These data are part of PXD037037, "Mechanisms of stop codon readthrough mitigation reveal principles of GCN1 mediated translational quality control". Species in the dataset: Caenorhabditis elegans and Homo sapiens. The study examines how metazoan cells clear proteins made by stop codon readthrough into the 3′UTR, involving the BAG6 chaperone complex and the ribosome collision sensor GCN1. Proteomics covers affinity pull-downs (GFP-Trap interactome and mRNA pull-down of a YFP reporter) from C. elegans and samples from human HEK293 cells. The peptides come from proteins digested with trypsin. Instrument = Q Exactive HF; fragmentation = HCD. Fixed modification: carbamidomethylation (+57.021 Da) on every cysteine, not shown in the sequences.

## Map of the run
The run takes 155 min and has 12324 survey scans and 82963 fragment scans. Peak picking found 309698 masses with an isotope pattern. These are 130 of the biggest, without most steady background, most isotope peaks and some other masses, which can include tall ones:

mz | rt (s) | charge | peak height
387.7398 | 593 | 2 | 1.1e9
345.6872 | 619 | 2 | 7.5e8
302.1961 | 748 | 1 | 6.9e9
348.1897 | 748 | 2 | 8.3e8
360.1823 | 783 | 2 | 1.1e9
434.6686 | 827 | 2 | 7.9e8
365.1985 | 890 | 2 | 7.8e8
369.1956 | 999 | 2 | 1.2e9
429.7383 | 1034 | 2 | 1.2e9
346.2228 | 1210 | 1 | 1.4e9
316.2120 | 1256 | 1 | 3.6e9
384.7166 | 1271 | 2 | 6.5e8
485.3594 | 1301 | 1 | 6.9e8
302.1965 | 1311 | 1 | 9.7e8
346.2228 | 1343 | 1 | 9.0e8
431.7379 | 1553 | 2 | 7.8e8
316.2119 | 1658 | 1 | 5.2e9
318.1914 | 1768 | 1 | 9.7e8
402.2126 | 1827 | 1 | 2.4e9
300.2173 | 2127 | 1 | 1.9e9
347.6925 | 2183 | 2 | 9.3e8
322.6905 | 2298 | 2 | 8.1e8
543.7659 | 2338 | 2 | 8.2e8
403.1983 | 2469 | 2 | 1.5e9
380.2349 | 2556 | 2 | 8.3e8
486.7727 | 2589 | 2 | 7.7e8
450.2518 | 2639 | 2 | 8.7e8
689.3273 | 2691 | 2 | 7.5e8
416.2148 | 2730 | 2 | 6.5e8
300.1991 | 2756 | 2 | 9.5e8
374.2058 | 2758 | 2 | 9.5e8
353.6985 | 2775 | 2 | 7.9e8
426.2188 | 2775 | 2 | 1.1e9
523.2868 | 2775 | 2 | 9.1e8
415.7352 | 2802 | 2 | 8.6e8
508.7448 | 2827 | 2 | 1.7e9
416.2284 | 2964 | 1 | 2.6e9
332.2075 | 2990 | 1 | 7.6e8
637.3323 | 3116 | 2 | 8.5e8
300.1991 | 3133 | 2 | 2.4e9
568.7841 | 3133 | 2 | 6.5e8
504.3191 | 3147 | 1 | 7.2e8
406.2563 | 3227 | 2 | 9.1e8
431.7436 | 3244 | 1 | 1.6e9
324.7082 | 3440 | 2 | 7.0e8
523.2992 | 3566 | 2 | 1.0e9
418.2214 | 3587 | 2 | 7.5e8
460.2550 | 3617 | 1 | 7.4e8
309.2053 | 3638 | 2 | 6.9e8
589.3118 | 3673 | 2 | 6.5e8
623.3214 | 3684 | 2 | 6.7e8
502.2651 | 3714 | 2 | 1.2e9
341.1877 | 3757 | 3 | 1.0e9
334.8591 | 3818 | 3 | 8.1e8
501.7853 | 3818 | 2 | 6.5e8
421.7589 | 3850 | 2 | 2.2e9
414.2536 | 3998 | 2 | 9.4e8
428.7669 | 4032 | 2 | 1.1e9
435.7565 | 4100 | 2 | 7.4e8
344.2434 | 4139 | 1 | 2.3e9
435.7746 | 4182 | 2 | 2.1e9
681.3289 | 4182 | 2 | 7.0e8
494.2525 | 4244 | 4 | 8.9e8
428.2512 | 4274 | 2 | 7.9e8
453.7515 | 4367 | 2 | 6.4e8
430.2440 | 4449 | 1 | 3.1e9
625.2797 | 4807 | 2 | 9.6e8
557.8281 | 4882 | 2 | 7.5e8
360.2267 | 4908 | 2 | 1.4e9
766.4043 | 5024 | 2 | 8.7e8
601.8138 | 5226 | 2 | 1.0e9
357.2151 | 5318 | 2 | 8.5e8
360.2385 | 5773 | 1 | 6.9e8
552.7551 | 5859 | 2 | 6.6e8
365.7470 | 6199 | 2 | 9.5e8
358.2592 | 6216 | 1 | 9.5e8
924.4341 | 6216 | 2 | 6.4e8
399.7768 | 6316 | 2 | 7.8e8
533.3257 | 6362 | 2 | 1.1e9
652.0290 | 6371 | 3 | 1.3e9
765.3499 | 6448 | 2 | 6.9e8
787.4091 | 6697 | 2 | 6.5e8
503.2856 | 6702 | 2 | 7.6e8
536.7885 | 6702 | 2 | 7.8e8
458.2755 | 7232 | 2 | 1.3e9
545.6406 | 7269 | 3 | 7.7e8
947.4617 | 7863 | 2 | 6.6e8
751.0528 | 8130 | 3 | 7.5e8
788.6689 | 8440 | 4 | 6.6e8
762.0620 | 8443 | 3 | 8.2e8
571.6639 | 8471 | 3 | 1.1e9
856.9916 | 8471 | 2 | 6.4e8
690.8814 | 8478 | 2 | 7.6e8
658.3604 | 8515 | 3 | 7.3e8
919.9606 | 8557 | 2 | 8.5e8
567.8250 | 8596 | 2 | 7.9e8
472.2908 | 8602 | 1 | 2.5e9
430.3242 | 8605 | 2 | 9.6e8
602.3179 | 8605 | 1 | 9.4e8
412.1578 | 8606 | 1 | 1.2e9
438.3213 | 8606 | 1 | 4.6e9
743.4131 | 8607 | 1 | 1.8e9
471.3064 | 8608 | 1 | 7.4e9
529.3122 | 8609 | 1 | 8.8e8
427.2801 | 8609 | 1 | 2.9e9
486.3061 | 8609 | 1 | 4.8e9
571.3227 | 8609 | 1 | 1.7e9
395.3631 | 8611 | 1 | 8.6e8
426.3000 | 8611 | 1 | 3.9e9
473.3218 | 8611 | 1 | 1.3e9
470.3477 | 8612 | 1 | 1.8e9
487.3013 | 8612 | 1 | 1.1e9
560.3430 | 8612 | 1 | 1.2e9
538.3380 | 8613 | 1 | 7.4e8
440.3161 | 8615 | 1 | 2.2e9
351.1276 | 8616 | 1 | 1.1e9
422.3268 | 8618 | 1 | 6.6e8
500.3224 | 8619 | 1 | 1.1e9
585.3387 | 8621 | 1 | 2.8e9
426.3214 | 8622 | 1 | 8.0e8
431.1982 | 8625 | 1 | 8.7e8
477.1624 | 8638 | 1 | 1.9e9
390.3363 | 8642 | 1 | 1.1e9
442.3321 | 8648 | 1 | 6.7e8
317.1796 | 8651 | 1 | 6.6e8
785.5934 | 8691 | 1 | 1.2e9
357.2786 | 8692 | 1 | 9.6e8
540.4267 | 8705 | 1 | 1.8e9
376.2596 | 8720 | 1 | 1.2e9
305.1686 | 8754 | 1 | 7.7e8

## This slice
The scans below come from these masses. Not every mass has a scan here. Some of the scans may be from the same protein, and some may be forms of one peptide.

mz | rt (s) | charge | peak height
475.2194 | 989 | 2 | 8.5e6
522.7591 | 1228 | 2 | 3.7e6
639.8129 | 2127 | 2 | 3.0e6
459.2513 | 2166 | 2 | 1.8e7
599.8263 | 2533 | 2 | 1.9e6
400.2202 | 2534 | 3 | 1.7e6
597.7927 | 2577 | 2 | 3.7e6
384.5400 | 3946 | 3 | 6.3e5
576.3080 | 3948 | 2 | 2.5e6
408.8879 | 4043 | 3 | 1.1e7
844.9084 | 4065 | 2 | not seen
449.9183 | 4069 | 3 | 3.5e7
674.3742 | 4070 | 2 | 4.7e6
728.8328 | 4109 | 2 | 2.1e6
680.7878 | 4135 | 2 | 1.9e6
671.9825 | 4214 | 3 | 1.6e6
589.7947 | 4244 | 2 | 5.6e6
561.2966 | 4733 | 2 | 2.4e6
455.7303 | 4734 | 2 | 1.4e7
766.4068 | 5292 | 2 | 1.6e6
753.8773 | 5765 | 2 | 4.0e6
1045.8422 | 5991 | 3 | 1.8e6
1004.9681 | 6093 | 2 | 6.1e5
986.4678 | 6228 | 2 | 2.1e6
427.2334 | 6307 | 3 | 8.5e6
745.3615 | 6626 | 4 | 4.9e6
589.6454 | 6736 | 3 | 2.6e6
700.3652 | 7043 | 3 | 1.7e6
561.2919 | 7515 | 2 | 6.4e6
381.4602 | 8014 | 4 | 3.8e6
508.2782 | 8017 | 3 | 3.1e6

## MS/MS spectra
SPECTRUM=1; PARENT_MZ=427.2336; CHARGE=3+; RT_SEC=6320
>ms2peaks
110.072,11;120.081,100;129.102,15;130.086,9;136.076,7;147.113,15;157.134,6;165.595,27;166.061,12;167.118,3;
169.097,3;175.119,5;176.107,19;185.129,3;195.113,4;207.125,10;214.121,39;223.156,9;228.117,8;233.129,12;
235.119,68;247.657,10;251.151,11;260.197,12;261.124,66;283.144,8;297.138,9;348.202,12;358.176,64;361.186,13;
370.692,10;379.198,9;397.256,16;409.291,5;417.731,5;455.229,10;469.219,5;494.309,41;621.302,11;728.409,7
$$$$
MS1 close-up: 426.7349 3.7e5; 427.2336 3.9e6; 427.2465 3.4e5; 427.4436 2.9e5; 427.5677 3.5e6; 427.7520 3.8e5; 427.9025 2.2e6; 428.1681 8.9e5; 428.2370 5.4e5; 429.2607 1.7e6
Putative IDs: unidentified

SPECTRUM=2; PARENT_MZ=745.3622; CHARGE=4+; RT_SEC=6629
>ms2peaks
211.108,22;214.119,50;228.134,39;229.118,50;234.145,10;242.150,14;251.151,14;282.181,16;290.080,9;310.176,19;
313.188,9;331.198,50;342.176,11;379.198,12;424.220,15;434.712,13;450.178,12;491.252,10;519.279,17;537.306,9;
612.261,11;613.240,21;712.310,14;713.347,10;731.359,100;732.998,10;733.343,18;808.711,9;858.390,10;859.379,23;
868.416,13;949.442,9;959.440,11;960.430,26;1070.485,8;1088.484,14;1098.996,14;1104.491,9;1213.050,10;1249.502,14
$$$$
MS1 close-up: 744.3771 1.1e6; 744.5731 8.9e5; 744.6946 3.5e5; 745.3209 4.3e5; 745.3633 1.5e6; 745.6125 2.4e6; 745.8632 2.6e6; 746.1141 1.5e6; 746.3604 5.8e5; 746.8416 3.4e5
Putative IDs: {"EVVNINIANDHEYLNSGDLHPDSTPSK": "highly likely"}
From: Phosphatidylinositol transfer protein N-terminal domain-containing protein (CELE_Y54F10AR.1, Q965T2)
Annotated peaks: 731.359 (y7); 214.119 (internal VN); 331.198 (y3); 229.118 (b2); 228.134 (internal NI); 211.108 (b2-18); 310.176 (b3-18); 519.279 (y5); 424.220 (b4-18); 1098.996 (y20^2); 251.151 (internal LH); 868.416 (y8); 434.712 (y8^2); 342.176 (internal NIN); 732.998 (y20^3); 234.145 (y2); 491.252 (y9^2); 713.347 (y7-18); 537.306 (b5-18); 808.711 (y22^3); 313.188 (y3-18)

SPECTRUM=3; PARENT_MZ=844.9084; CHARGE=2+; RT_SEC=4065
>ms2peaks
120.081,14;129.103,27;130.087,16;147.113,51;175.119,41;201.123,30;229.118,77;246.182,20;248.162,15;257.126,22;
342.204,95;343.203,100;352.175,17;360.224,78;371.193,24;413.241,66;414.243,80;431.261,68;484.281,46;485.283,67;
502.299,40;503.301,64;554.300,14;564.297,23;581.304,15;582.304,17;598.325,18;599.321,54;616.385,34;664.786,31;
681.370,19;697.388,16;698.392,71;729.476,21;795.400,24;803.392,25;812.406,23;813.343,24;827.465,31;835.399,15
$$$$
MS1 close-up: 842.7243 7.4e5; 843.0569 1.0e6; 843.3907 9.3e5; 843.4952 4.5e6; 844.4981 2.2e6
Putative IDs: {"GGGAHGYFEVTHDITK": "less likely", "GAGAHGYFEVTHDISK": "less likely"}
The fragments do not clearly separate these candidates.
From: a variant or close relative of Catalase-2 (ctl-1, O61235), if the peptide is right
Annotated peaks, taking the likeliest candidate: 147.113 (y1); 664.786 (b13^2); 129.103 (y1-18); 130.087 (y1-17); 248.162 (y2); 120.081 (immonium F)

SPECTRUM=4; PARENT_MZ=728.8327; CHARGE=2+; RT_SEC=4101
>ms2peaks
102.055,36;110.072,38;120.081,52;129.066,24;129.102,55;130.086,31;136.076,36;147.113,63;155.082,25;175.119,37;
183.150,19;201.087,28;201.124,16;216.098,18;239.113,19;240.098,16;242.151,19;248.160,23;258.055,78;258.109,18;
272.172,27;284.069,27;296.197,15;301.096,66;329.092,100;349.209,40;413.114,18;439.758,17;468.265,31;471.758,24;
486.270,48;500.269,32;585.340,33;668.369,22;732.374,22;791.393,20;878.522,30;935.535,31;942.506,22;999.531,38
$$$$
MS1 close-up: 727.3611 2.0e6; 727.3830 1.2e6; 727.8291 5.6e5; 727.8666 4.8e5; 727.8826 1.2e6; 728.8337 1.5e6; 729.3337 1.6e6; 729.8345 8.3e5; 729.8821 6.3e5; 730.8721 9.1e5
Putative IDs: {"CN[Ammonia-loss]AEGPLM[Oxidation]VHTTK": "more likely than not"}
From: Tr-type G domain-containing protein (eftu-2, Q23463), if the peptide is right
Annotated peaks: 329.092 (b3); 258.055 (b2); 301.096 (a3); 147.113 (y1); 129.102 (y1-18); 486.270 (y4); 349.209 (y3); 999.531 (y9); 110.072 (immonium H); 102.055 (immonium E); 585.340 (y5); 500.269 (y9^2); 935.535 (y9-64); 130.086 (y1-17); 201.087 (internal AE); 155.082 (internal GP); 471.758 (y8^2); 248.160 (y2); 942.506 (y8); 732.374 (y6); 668.369 (y6-64); 239.113 (internal HT); 258.109 (internal AEG); 439.758 (y8-64^2); 240.098 (internal AEG-18)

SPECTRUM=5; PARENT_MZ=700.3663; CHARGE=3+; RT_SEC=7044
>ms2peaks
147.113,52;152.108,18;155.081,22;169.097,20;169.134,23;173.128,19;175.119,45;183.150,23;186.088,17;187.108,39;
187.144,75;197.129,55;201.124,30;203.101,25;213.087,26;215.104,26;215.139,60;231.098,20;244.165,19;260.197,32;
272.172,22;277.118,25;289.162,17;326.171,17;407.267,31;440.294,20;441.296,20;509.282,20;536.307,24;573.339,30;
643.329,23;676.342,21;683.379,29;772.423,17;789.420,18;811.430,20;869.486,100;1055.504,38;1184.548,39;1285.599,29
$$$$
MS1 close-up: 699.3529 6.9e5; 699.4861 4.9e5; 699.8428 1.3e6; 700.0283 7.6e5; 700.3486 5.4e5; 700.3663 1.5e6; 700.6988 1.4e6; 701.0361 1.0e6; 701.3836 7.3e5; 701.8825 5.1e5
Putative IDs: {"PGIAQTVSLSEM[Oxidation]PAQSLTPR": "about even", "P[Oxidation]GIAQTVSLSEMPAQSLTPR": "less likely"}
These differ only in where the modification sits.
From: TEP1-F (tep-1, Q7YTU0), if the peptide is right
Annotated peaks, taking the likeliest candidate: 869.486 (y8); 175.119 (y1); 573.339 (y5); 683.379 (y6-18); 155.081 (b2); 272.172 (y2); 772.423 (y7)

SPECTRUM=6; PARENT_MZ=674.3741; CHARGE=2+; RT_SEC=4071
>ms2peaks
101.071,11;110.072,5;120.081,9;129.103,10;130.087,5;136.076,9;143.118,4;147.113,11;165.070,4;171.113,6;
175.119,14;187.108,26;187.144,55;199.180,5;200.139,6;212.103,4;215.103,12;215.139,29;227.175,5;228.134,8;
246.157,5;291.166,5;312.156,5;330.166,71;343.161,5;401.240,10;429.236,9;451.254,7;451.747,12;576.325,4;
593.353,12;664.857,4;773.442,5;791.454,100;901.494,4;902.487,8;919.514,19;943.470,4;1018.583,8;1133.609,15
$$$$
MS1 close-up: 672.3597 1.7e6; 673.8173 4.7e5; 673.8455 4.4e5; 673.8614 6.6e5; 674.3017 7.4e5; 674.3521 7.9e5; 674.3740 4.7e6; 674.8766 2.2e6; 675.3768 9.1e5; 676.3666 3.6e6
Putative IDs: {"TLDVQPTPHLAR": "almost certain"}
From: Tr-type G domain-containing protein (eftu-2, Q23463)
Annotated peaks: 791.454 (y7); 330.166 (b3); 187.144 (a2); 215.139 (b2); 187.108 (internal DV-28); 919.514 (y8); 1133.609 (y10); 175.119 (y1); 215.103 (internal DV); 451.747 (y8-17^2); 593.353 (y5); 101.071 (immonium Q); 401.240 (a4); 429.236 (b4); 902.487 (y8-17); 228.134 (internal VQ); 1018.583 (y9); 451.254 (y8-18^2); 200.139 (internal VQ-28); 773.442 (y7-18); 312.156 (b3-18); 246.157 (y2); 110.072 (immonium H); 343.161 (internal DVQ); 576.325 (y5-17); 901.494 (y8-18)

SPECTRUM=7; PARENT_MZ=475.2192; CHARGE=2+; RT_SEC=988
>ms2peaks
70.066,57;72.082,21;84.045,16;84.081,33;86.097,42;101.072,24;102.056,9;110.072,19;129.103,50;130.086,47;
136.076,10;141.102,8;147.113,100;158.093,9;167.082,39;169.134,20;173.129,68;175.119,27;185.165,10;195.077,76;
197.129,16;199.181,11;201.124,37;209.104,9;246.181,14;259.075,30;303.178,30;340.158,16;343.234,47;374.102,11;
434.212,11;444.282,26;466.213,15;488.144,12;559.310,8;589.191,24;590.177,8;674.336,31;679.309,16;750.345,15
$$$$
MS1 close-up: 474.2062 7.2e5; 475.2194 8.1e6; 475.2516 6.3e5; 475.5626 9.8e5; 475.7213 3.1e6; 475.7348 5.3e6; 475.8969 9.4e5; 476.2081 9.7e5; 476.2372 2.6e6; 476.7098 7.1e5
Putative IDs: {"QM[Oxidation]DDTPVK": "almost certain"}
From: TEP1-F (tep-1, Q7YTU0)
Annotated peaks: 147.113 (y1); 70.066 (immonium P); 129.103 (y1-18); 343.234 (y3); 130.086 (y1-17); 84.081 (immonium K-17); 674.336 (y6); 259.075 (b2-17); 444.282 (y4); 101.072 (a1); 589.191 (b5-18); 72.082 (immonium V); 169.134 (internal PV-28); 197.129 (internal PV); 84.045 (immonium Q-17); 466.213 (p-18^2); 246.181 (y2); 488.144 (b4-18); 374.102 (b3-17); 559.310 (y5); 590.177 (b5-17)

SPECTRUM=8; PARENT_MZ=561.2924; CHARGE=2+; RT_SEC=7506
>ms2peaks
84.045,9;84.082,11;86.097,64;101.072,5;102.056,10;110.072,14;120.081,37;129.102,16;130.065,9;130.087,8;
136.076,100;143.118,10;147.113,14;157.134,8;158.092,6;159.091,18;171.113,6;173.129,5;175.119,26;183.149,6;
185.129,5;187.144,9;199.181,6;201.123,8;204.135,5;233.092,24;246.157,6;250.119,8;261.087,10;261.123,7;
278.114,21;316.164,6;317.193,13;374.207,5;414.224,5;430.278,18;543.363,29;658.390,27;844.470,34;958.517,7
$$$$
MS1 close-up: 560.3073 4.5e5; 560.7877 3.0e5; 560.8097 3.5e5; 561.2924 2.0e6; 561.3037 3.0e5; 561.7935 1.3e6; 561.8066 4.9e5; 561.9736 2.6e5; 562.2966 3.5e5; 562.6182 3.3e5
Putative IDs: {"YNWDLLAAR": "almost certain"}
From: Tr-type G domain-containing protein (eftu-2, Q23463)
Annotated peaks: 136.076 (immonium Y); 86.097 (immonium L/I); 844.470 (y7); 543.363 (y5); 658.390 (y6); 175.119 (y1); 278.114 (b2); 159.091 (immonium W); 430.278 (y4); 317.193 (y3); 261.087 (b2-17); 250.119 (a2); 157.134 (internal LA-28); 958.517 (y8); 158.092 (y1-17); 246.157 (y2); 414.224 (y7-17^2); 185.129 (internal LA)

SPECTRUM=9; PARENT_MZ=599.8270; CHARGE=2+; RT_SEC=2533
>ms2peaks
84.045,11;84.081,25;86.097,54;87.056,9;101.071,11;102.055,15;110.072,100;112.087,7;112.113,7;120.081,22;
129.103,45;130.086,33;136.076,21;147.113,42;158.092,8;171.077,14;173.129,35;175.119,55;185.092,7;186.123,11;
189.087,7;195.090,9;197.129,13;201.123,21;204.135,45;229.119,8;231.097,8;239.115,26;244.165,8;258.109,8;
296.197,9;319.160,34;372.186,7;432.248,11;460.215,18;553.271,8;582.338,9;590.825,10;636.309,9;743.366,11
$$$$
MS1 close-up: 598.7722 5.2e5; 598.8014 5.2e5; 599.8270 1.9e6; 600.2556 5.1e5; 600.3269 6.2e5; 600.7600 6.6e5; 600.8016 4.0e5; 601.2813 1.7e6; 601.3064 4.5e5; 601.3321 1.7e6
Putative IDs: {"HTSQVTILN[Deamidated]GK": "almost certain"}
From: TEP1-F (tep-1, Q7YTU0)
Annotated peaks: 110.072 (immonium H); 86.097 (immonium L/I); 204.135 (y2); 129.103 (y1-18); 147.113 (y1); 173.129 (internal VT-28); 319.160 (y3); 130.086 (y1-17); 239.115 (b2); 84.081 (immonium K-17); 201.123 (internal VT); 171.077 (internal TS-18); 84.045 (immonium Q-17); 186.123 (y2-18); 432.248 (y4); 101.071 (immonium Q); 590.825 (p-18^2); 636.309 (b6-18); 229.119 (internal LN[Deamidated]); 553.271 (b5); 189.087 (internal TS)

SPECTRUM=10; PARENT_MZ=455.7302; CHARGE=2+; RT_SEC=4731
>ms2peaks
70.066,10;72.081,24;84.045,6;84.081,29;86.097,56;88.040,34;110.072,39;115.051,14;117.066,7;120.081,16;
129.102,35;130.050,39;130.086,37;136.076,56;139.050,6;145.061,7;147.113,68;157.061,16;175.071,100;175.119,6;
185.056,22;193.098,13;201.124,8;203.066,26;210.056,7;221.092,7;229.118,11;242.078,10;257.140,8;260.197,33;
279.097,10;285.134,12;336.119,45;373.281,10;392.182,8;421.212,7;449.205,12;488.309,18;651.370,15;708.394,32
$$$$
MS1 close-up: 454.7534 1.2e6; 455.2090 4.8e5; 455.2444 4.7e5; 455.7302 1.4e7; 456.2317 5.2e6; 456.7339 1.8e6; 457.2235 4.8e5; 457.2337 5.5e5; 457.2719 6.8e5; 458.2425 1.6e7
Putative IDs: {"DSGYDLLK": "almost certain"}
From: TEP1-F (tep-1, Q7YTU0)
Annotated peaks: 175.071 (a2); 147.113 (y1); 86.097 (immonium L/I); 136.076 (immonium Y); 336.119 (internal GYD); 130.086 (y1-17); 129.102 (y1-18); 88.040 (a1); 260.197 (y2); 708.394 (y6); 84.081 (immonium K-17); 203.066 (b2); 185.056 (b2-18); 488.309 (y4); 651.370 (y5); 193.098 (internal GY-28); 449.205 (internal GYDL); 229.118 (internal DL); 373.281 (y3); 242.078 (b3-18); 279.097 (internal YD); 201.124 (internal DL-28); 392.182 (internal YDL); 221.092 (internal GY); 145.061 (internal SG); 117.066 (internal SG-28)

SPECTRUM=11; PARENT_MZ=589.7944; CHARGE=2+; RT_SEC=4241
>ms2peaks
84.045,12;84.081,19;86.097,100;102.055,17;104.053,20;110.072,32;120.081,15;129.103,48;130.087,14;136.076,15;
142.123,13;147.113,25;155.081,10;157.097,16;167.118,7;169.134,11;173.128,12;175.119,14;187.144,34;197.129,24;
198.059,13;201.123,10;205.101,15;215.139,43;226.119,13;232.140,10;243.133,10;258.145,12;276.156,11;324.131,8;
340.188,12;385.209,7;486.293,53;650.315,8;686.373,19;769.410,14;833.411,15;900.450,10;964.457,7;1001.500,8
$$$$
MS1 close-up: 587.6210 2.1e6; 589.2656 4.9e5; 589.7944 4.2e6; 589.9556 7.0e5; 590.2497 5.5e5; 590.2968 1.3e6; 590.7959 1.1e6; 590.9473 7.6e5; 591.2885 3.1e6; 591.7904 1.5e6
Putative IDs: {"ITMM[Oxidation]AEPLEK": "almost certain"}
From: Tr-type G domain-containing protein (eftu-2, Q23463)
Annotated peaks: 86.097 (immonium L/I); 486.293 (y4); 129.103 (y1-18); 215.139 (b2); 187.144 (a2); 147.113 (y1); 197.129 (b2-18); 104.053 (immonium M); 84.081 (immonium K-17); 686.373 (y6); 102.055 (immonium E); 833.411 (y7); 769.410 (y7-64); 130.087 (y1-17); 258.145 (y2-18); 84.045 (immonium E-18); 340.188 (internal EPL); 276.156 (y2); 900.450 (y8-64); 243.133 (internal LE); 1001.500 (y9-64); 964.457 (y8)

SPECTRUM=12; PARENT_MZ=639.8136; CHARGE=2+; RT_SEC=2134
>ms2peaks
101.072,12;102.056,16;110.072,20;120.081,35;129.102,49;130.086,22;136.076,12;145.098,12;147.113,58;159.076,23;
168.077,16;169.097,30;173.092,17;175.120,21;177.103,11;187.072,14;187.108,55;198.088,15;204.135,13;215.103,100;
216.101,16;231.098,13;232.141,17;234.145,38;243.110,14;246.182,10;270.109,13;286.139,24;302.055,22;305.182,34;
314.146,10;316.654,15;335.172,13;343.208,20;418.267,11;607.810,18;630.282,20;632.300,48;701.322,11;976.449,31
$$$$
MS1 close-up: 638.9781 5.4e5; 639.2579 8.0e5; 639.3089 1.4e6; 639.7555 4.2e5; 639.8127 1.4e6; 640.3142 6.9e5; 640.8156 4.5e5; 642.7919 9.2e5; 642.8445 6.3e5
Putative IDs: no reliable match

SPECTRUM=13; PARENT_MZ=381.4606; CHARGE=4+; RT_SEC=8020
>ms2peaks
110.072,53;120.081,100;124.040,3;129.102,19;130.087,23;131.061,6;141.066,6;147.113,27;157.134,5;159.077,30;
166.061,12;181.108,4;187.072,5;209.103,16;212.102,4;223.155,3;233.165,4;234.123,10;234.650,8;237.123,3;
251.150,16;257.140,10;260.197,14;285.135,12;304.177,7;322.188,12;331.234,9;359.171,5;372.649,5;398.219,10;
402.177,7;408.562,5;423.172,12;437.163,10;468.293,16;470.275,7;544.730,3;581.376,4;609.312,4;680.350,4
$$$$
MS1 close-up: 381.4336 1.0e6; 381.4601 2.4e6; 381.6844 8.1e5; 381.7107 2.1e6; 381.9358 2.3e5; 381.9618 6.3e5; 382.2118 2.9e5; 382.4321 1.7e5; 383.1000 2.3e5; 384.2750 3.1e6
Putative IDs: {"DAIHFPNFIHALK": "almost certain"}
From: Catalase-2 (ctl-1, O61235)
Annotated peaks: 120.081 (immonium F); 110.072 (immonium H); 159.077 (a2); 147.113 (y1); 130.087 (y1-17); 129.102 (y1-18); 209.103 (internal HA); 251.150 (internal IH); 468.293 (y4); 260.197 (y2); 285.135 (internal HF); 322.188 (internal AIH); 398.219 (internal IHF); 257.140 (internal HF-28); 331.234 (y3); 234.650 (y4^2); 470.275 (y8^2); 359.171 (internal FPN); 408.562 (y10^3); 187.072 (b2); 212.102 (internal PN); 181.108 (internal HA-28); 581.376 (y5); 609.312 (internal PNFIH); 680.350 (b12-17^2); 223.155 (internal IH-28)

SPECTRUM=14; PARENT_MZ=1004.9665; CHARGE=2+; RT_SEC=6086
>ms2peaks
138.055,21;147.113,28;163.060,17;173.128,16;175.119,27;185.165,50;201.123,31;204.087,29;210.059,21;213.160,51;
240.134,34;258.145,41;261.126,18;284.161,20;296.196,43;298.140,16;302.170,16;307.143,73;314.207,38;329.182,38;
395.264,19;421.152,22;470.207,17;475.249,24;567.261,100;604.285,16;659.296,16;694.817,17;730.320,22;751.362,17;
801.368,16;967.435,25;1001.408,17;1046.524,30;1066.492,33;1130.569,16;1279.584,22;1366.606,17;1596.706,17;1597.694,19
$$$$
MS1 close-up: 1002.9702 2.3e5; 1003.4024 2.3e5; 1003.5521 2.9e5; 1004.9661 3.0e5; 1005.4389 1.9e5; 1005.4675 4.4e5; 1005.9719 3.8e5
Putative IDs: {"GSLAIHEEAWNAYPYCK": "almost certain"}
From: Phosphatidylinositol transfer protein N-terminal domain-containing protein (CELE_Y54F10AR.1, Q965T2)
Annotated peaks: 567.261 (y4); 307.143 (y2); 258.145 (b3); 329.182 (b4); 240.134 (b3-18); 147.113 (y1); 421.152 (internal PYC); 730.320 (y5); 470.207 (y3); 801.368 (y6)

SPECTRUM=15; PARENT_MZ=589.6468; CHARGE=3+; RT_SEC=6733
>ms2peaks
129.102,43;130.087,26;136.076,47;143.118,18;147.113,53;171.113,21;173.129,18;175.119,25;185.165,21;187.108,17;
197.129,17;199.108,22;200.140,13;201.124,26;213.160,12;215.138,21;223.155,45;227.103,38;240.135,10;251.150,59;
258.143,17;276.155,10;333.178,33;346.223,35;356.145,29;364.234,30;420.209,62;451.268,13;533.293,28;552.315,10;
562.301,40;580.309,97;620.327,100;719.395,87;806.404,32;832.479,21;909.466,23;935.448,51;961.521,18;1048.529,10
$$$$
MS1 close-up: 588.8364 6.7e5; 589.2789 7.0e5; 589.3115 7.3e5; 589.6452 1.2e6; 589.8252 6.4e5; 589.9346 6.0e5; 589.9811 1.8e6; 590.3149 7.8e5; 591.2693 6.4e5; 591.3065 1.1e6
Putative IDs: {"HILSEPEEIVSLSGEK": "almost certain"}
From: Cleavage and polyadenylation specificity factor subunit 3 (cpsf-3, Q95PY8)
Annotated peaks: 620.327 (y6); 580.309 (b5); 719.395 (y7); 420.209 (y4); 251.150 (b2); 147.113 (y1); 935.448 (b8); 223.155 (a2); 129.102 (y1-18); 562.301 (b5-18); 227.103 (internal EP); 346.223 (b3-18); 333.178 (y3); 806.404 (b7); 364.234 (b3); 356.145 (internal EPE); 533.293 (y5); 201.124 (internal LS); 130.087 (y1-17); 199.108 (internal EP-28); 185.165 (internal IV-28); 832.479 (y8); 961.521 (y9); 173.129 (internal LS-28); 258.143 (y2-18); 187.108 (internal VS); 451.268 (b4); 213.160 (internal IV); 1048.529 (b9); 552.315 (a5); 276.155 (y2)

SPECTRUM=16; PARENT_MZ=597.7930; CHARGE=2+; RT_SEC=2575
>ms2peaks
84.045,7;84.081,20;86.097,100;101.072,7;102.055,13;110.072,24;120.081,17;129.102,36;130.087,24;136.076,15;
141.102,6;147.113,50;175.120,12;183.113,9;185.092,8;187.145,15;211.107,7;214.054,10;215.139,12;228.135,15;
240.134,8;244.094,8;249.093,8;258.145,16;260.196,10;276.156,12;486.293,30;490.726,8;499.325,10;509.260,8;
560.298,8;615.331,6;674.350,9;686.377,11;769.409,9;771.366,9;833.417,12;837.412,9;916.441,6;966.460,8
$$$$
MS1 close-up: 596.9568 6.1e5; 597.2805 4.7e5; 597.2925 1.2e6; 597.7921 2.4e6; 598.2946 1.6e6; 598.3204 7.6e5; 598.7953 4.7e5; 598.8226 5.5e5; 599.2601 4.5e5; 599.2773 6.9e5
Against scan 11, this peptide measures about 16.00 Da heavier. The peaks in common include that scan's b2, y1, y2, y4, y6 and y7.
Putative IDs: {"ITM[Oxidation]M[Oxidation]AEPLEK": "almost certain"}
From: Tr-type G domain-containing protein (eftu-2, Q23463)
Annotated peaks: 86.097 (immonium L/I); 147.113 (y1); 129.102 (y1-18); 486.293 (y4); 130.087 (y1-17); 84.081 (immonium K-17); 258.145 (y2-18); 187.145 (a2); 102.055 (immonium E); 276.156 (y2); 215.139 (b2); 833.417 (y7); 686.377 (y6); 769.409 (y7-64); 490.726 (y8^2); 84.045 (immonium E-18); 615.331 (y5); 916.441 (y8-64)

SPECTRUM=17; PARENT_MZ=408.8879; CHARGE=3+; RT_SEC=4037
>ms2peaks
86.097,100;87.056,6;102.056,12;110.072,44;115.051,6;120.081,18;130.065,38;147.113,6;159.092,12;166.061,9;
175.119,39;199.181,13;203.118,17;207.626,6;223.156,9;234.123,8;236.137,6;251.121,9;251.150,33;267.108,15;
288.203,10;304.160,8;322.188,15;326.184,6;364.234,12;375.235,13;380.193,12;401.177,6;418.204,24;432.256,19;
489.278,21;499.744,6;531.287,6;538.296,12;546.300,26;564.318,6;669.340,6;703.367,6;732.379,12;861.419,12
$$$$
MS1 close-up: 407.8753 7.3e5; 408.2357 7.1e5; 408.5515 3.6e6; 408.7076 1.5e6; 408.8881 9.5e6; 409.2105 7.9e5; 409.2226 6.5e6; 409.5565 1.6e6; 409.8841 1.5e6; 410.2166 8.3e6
Putative IDs: {"LLHEWGGGSIR": "almost certain"}
From: TEP1-F (tep-1, Q7YTU0)
Annotated peaks: 86.097 (immonium L/I); 110.072 (immonium H); 175.119 (y1); 251.150 (internal LH); 546.300 (y6); 489.278 (y5); 432.256 (y4); 267.108 (internal HE); 375.235 (y3); 199.181 (a2); 159.092 (immonium W); 861.419 (y8); 732.379 (y7); 102.056 (immonium E); 364.234 (b3); 380.193 (internal LHE); 288.203 (y2); 223.156 (internal LH-28); 115.051 (internal GG); 499.744 (y9^2); 87.056 (internal GG-28); 236.137 (y5-18^2); 207.626 (y4-18^2)

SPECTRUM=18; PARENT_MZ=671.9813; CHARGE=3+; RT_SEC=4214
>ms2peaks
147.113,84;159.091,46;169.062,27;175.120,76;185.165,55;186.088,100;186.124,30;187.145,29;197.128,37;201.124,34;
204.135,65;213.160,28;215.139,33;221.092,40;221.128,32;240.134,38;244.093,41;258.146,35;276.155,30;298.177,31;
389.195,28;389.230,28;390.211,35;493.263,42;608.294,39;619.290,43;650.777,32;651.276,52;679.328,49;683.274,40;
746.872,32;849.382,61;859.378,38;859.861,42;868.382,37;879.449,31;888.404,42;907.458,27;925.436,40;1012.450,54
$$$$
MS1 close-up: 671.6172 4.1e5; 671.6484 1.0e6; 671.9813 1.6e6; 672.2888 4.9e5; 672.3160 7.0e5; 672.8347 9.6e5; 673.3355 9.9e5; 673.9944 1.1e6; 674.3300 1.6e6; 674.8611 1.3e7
Putative IDs: {"YGGPDRNQLYTEDDLEK isolated at M+1": "almost certain"}
From: Cleavage and polyadenylation specificity factor subunit 3 (cpsf-3, Q95PY8)
Annotated peaks: 147.113 (y1); 849.382 (y7); 1012.450 (y8); 619.290 (y5); 888.404 (b8); 221.092 (b2); 925.436 (y16^2); 258.146 (y2-18); 276.155 (y2)

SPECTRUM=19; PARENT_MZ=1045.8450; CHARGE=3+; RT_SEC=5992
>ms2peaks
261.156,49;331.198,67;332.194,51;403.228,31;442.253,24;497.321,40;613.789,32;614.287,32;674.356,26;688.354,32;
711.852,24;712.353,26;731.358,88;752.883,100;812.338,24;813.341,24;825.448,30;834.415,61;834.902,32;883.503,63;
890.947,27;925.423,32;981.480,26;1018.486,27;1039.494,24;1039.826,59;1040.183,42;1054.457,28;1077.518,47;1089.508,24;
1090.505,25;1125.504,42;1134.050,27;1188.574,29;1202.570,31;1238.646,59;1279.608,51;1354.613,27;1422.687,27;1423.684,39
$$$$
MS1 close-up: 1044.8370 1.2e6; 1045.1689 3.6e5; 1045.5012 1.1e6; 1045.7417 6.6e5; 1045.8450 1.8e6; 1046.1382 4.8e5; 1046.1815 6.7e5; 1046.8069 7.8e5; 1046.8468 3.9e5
Putative IDs: {"REVVNINIANDHEYLNSGDLHPDSTPSK isolated at M+1": "highly likely"}
From: Phosphatidylinositol transfer protein N-terminal domain-containing protein (CELE_Y54F10AR.1, Q965T2)
Annotated peaks: 752.883 (b13^2); 731.358 (y7); 331.198 (y3); 834.415 (b14^2); 1039.826 (p-17^3); 1238.646 (b11); 1077.518 (b19^2); 688.354 (b12^2); 1202.570 (b21^2); 825.448 (b7); 1054.457 (y19-18^2); 1354.613 (y13); 1134.050 (b20^2); 890.947 (b15^2); 1039.494 (p-18^3)

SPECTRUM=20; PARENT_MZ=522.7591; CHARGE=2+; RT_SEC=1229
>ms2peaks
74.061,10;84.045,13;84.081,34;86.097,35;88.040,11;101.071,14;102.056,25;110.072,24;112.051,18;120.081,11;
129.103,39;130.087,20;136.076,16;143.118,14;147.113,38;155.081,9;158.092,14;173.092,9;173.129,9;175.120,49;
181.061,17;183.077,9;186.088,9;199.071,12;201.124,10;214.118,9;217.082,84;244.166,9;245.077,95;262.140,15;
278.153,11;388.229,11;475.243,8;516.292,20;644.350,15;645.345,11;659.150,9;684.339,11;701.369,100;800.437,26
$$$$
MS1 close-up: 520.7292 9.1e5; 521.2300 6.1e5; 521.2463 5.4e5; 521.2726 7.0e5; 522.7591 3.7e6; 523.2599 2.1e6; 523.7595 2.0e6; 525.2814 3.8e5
Putative IDs: {"DEVGQQNVR": "almost certain"}
From: TEP1-F (tep-1, Q7YTU0)
Annotated peaks: 701.369 (y6); 245.077 (b2); 217.082 (a2); 175.120 (y1); 800.437 (y7); 102.056 (immonium E); 516.292 (y4); 644.350 (y5); 158.092 (y1-17); 101.071 (immonium Q); 84.045 (immonium E-18); 88.040 (a1); 684.339 (y6-17); 388.229 (y3); 214.118 (internal NV); 186.088 (internal GQ)

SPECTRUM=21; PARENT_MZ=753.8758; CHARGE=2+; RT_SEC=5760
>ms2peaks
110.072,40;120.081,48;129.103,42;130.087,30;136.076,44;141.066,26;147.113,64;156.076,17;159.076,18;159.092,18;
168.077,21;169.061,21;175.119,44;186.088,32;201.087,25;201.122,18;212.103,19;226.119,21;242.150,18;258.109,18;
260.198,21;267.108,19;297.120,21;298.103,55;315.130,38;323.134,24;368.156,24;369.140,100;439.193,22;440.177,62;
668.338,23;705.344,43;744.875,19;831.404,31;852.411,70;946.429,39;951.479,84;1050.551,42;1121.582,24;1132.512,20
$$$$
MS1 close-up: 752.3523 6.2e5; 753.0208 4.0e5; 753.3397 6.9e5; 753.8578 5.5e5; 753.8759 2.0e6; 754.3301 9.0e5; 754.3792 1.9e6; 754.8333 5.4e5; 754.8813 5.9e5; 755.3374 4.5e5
Putative IDs: {"QGEAAVVFSNDELK": "almost certain"}
From: TEP1-F (tep-1, Q7YTU0)
Annotated peaks: 369.140 (b4-17); 951.479 (y8); 852.411 (y7); 147.113 (y1); 440.177 (b5-17); 298.103 (b3-17); 120.081 (immonium F); 705.344 (y6); 1050.551 (y9); 129.103 (y1-18); 315.130 (b3); 186.088 (b2); 130.087 (y1-17); 201.087 (internal EA); 368.156 (b4-18); 1121.582 (y10); 439.193 (b5-18); 168.077 (b2-18); 169.061 (b2-17); 297.120 (b3-18); 260.198 (y2); 744.875 (p-18^2); 242.150 (internal AAV); 258.109 (internal GEA)

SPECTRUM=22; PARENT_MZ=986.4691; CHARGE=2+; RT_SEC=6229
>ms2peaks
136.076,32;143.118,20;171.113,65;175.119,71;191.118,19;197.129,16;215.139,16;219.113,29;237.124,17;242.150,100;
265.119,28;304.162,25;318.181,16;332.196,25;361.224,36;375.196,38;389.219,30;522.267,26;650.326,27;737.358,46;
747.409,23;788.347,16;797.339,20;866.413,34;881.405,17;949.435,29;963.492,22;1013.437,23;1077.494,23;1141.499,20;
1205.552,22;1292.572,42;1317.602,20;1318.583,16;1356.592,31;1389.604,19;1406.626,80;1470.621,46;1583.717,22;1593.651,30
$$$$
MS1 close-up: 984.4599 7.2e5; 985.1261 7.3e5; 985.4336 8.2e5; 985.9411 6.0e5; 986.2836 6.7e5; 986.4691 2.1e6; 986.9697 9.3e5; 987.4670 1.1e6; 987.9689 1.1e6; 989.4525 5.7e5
Putative IDs: {"AVAFLNSQQM[Oxidation]ESGAFAER": "almost certain"}
From: TEP1-F (tep-1, Q7YTU0)
Annotated peaks: 242.150 (b3); 1406.626 (y13-64); 175.119 (y1); 171.113 (b2); 1470.621 (y13); 737.358 (y7); 375.196 (y3); 361.224 (a4); 1356.592 (y12); 389.219 (b4); 219.113 (internal AF); 949.435 (y9-64); 650.326 (y6); 522.267 (y4); 304.162 (y2); 332.196 (internal AFL); 1077.494 (y10-64); 1013.437 (y9); 1583.717 (y14); 1205.552 (y11-64); 143.118 (a2); 1141.499 (y10); 191.118 (internal AF-28); 318.181 (internal VAF)

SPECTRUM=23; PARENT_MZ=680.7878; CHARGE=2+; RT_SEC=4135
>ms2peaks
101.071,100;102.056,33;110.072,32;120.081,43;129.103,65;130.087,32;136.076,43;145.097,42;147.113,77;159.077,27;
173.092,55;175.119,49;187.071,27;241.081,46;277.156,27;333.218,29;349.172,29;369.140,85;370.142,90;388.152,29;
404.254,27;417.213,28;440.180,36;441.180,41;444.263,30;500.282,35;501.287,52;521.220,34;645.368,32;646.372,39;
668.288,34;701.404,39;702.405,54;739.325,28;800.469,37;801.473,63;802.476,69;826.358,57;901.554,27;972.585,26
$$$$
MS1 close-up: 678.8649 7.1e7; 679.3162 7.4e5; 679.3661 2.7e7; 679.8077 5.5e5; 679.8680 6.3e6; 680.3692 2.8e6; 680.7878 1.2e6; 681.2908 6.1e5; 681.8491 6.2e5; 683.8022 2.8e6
Putative IDs: {"ADNSFSAFGDSDK": "almost certain"}
From: TEP1-F (tep-1, Q7YTU0)
Annotated peaks: 147.113 (y1); 129.103 (y1-18); 826.358 (y8); 120.081 (immonium F); 668.288 (y6); 521.220 (y5); 130.087 (y1-17); 349.172 (y3); 739.325 (y7); 187.071 (b2); 159.077 (a2)

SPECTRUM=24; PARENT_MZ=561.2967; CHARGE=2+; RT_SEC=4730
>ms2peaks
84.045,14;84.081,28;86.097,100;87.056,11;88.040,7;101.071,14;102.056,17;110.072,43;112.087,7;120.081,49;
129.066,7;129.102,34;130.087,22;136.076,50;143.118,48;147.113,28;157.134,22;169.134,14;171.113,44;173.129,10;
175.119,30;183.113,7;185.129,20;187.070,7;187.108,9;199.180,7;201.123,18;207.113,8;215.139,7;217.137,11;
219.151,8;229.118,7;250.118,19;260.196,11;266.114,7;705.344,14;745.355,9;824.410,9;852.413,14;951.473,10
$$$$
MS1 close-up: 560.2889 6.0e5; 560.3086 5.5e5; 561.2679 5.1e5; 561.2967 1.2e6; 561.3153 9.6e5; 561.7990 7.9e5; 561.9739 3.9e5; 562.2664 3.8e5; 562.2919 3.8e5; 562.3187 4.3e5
Against scan 21, the neutral mass is about 385.16 Da lighter. Shared peaks include scan 21's y1, y2, y6, y7 and y8.
Putative IDs: {"AVVFSNDELK": "almost certain"}
From: TEP1-F (tep-1, Q7YTU0)
Annotated peaks: 86.097 (immonium L/I); 120.081 (immonium F); 143.118 (a2); 171.113 (b2); 129.102 (y1-18); 84.081 (immonium K-17); 147.113 (y1); 130.087 (y1-17); 102.056 (immonium E); 84.045 (immonium E-18); 852.413 (y7); 705.344 (y6); 87.056 (immonium N); 260.196 (y2); 951.473 (y8); 88.040 (immonium D)

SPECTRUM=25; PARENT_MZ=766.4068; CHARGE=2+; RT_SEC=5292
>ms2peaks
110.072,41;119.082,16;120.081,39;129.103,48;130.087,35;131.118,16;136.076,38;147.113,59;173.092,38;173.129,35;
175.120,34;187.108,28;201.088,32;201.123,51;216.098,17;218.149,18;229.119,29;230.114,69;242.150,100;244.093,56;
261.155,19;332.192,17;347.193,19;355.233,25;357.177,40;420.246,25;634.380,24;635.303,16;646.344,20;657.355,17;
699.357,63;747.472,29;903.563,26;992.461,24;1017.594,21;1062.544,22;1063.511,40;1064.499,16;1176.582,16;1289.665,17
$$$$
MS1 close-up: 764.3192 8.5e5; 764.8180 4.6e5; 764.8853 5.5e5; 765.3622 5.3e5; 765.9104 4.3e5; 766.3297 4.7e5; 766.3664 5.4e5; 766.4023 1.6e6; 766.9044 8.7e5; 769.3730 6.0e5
Putative IDs: {"LQIIASDTEVSAQR isolated at M+1": "more likely than not"}
From: Eukaryotic translation initiation factor 2-alpha kinase pek-1 (pek-1, Q19192), if the peptide is right
Annotated peaks: 242.150 (b2); 1063.511 (y10); 175.120 (y1); 355.233 (b3); 992.461 (y9); 1289.665 (y12); 1176.582 (y11)

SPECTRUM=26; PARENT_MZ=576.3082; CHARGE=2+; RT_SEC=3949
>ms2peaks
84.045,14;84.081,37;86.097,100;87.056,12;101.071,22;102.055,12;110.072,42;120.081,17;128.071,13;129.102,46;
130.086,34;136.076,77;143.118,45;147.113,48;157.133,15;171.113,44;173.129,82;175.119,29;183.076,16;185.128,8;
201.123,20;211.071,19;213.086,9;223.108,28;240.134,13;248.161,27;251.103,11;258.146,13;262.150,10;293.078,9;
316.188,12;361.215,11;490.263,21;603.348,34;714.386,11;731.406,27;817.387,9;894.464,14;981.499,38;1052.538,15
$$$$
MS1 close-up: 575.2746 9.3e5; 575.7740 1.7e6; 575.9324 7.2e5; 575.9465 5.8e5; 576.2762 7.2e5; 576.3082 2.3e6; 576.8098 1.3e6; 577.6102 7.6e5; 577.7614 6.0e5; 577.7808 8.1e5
Putative IDs: {"VASYQIEVSR": "almost certain"}
From: Tr-type G domain-containing protein (eftu-2, Q23463)
Annotated peaks: 86.097 (immonium L/I); 136.076 (immonium Y); 143.118 (a2); 171.113 (b2); 981.499 (y8); 603.348 (y5); 175.119 (y1); 223.108 (internal SY-28); 731.406 (y6); 101.071 (immonium Q); 490.263 (y4); 1052.538 (y9); 84.045 (immonium E-18); 894.464 (y7); 258.146 (b3); 240.134 (b3-18); 102.055 (immonium E); 361.215 (y3); 251.103 (internal SY); 714.386 (y6-17); 262.150 (y2)

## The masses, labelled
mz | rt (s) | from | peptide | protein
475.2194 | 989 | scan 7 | QM[Oxidation]DDTPVK | tep-1
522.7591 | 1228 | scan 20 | DEVGQQNVR | tep-1
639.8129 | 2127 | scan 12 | unlabelled | -
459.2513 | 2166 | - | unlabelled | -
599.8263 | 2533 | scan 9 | HTSQVTILN[Deamidated]GK | tep-1
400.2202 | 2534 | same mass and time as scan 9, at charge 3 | HTSQVTILN[Deamidated]GK | tep-1
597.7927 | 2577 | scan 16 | ITM[Oxidation]M[Oxidation]AEPLEK | eftu-2
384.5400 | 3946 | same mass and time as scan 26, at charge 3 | VASYQIEVSR | eftu-2
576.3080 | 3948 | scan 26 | VASYQIEVSR | eftu-2
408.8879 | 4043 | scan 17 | LLHEWGGGSIR | tep-1
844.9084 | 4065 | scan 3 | GGGAHGYFEVTHDITK (only a guess) | a variant or close relative of ctl-1, if the peptide is right
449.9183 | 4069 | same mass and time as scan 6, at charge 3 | TLDVQPTPHLAR | eftu-2
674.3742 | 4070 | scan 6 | TLDVQPTPHLAR | eftu-2
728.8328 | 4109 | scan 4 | CN[Ammonia-loss]AEGPLM[Oxidation]VHTTK (uncertain) | eftu-2, if the peptide is right
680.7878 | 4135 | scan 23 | ADNSFSAFGDSDK | tep-1
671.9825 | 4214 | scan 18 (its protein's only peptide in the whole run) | YGGPDRNQLYTEDDLEK isolated at M+1 | cpsf-3 (rests on one peptide)
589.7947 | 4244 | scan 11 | ITMM[Oxidation]AEPLEK | eftu-2
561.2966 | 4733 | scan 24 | AVVFSNDELK | tep-1
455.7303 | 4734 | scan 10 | DSGYDLLK | tep-1
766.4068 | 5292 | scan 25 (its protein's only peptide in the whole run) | LQIIASDTEVSAQR isolated at M+1 (uncertain) | pek-1, if the peptide is right (rests on one peptide)
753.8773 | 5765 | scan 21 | QGEAAVVFSNDELK | tep-1
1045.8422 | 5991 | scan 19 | REVVNINIANDHEYLNSGDLHPDSTPSK isolated at M+1 | Phosphatidylinositol transfer protein N-terminal domain-containing protein (Q965T2)
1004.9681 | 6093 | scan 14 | GSLAIHEEAWNAYPYCK | Phosphatidylinositol transfer protein N-terminal domain-containing protein (Q965T2)
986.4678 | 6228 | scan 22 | AVAFLNSQQM[Oxidation]ESGAFAER | tep-1
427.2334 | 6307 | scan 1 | unlabelled | -
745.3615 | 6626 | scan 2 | EVVNINIANDHEYLNSGDLHPDSTPSK | Phosphatidylinositol transfer protein N-terminal domain-containing protein (Q965T2)
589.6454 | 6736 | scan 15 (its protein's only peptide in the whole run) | HILSEPEEIVSLSGEK | cpsf-3 (rests on one peptide)
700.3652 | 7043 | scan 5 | PGIAQTVSLSEM[Oxidation]PAQSLTPR (only a guess) | tep-1, if the peptide is right
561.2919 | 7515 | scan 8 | YNWDLLAAR | eftu-2
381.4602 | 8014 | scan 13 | DAIHFPNFIHALK | ctl-1
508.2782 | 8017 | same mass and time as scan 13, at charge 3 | DAIHFPNFIHALK | ctl-1

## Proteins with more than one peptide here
- Scans 2, 14 and 19: 3 peptides of Phosphatidylinositol transfer protein N-terminal domain-containing protein (CELE_Y54F10AR.1, Q965T2). These scans cover residues 84-100 and 142-169 of its 270 residues.
- Scans 6, 8, 11, 16 and 26: 4 peptides of Tr-type G domain-containing protein (eftu-2, Q23463). These scans cover residues 538-547, 689-698, 726-734 and 924-935 of its 974 residues. Scan 4 may belong here too.
- Scans 7, 9, 10, 17, 20, 21, 22, 23 and 24: 9 peptides of TEP1-F (tep-1, Q7YTU0). These scans cover residues 319-332, 336-346, 398-405, 853-860, 869-877, 1041-1053, 1084-1101 and 1278-1288 of its 1516 residues. Scan 5 may belong here too.
- Scans 15 and 18: 2 peptides of Cleavage and polyadenylation specificity factor subunit 3 (cpsf-3, Q95PY8). These scans cover residues 115-131 and 367-382 of its 707 residues.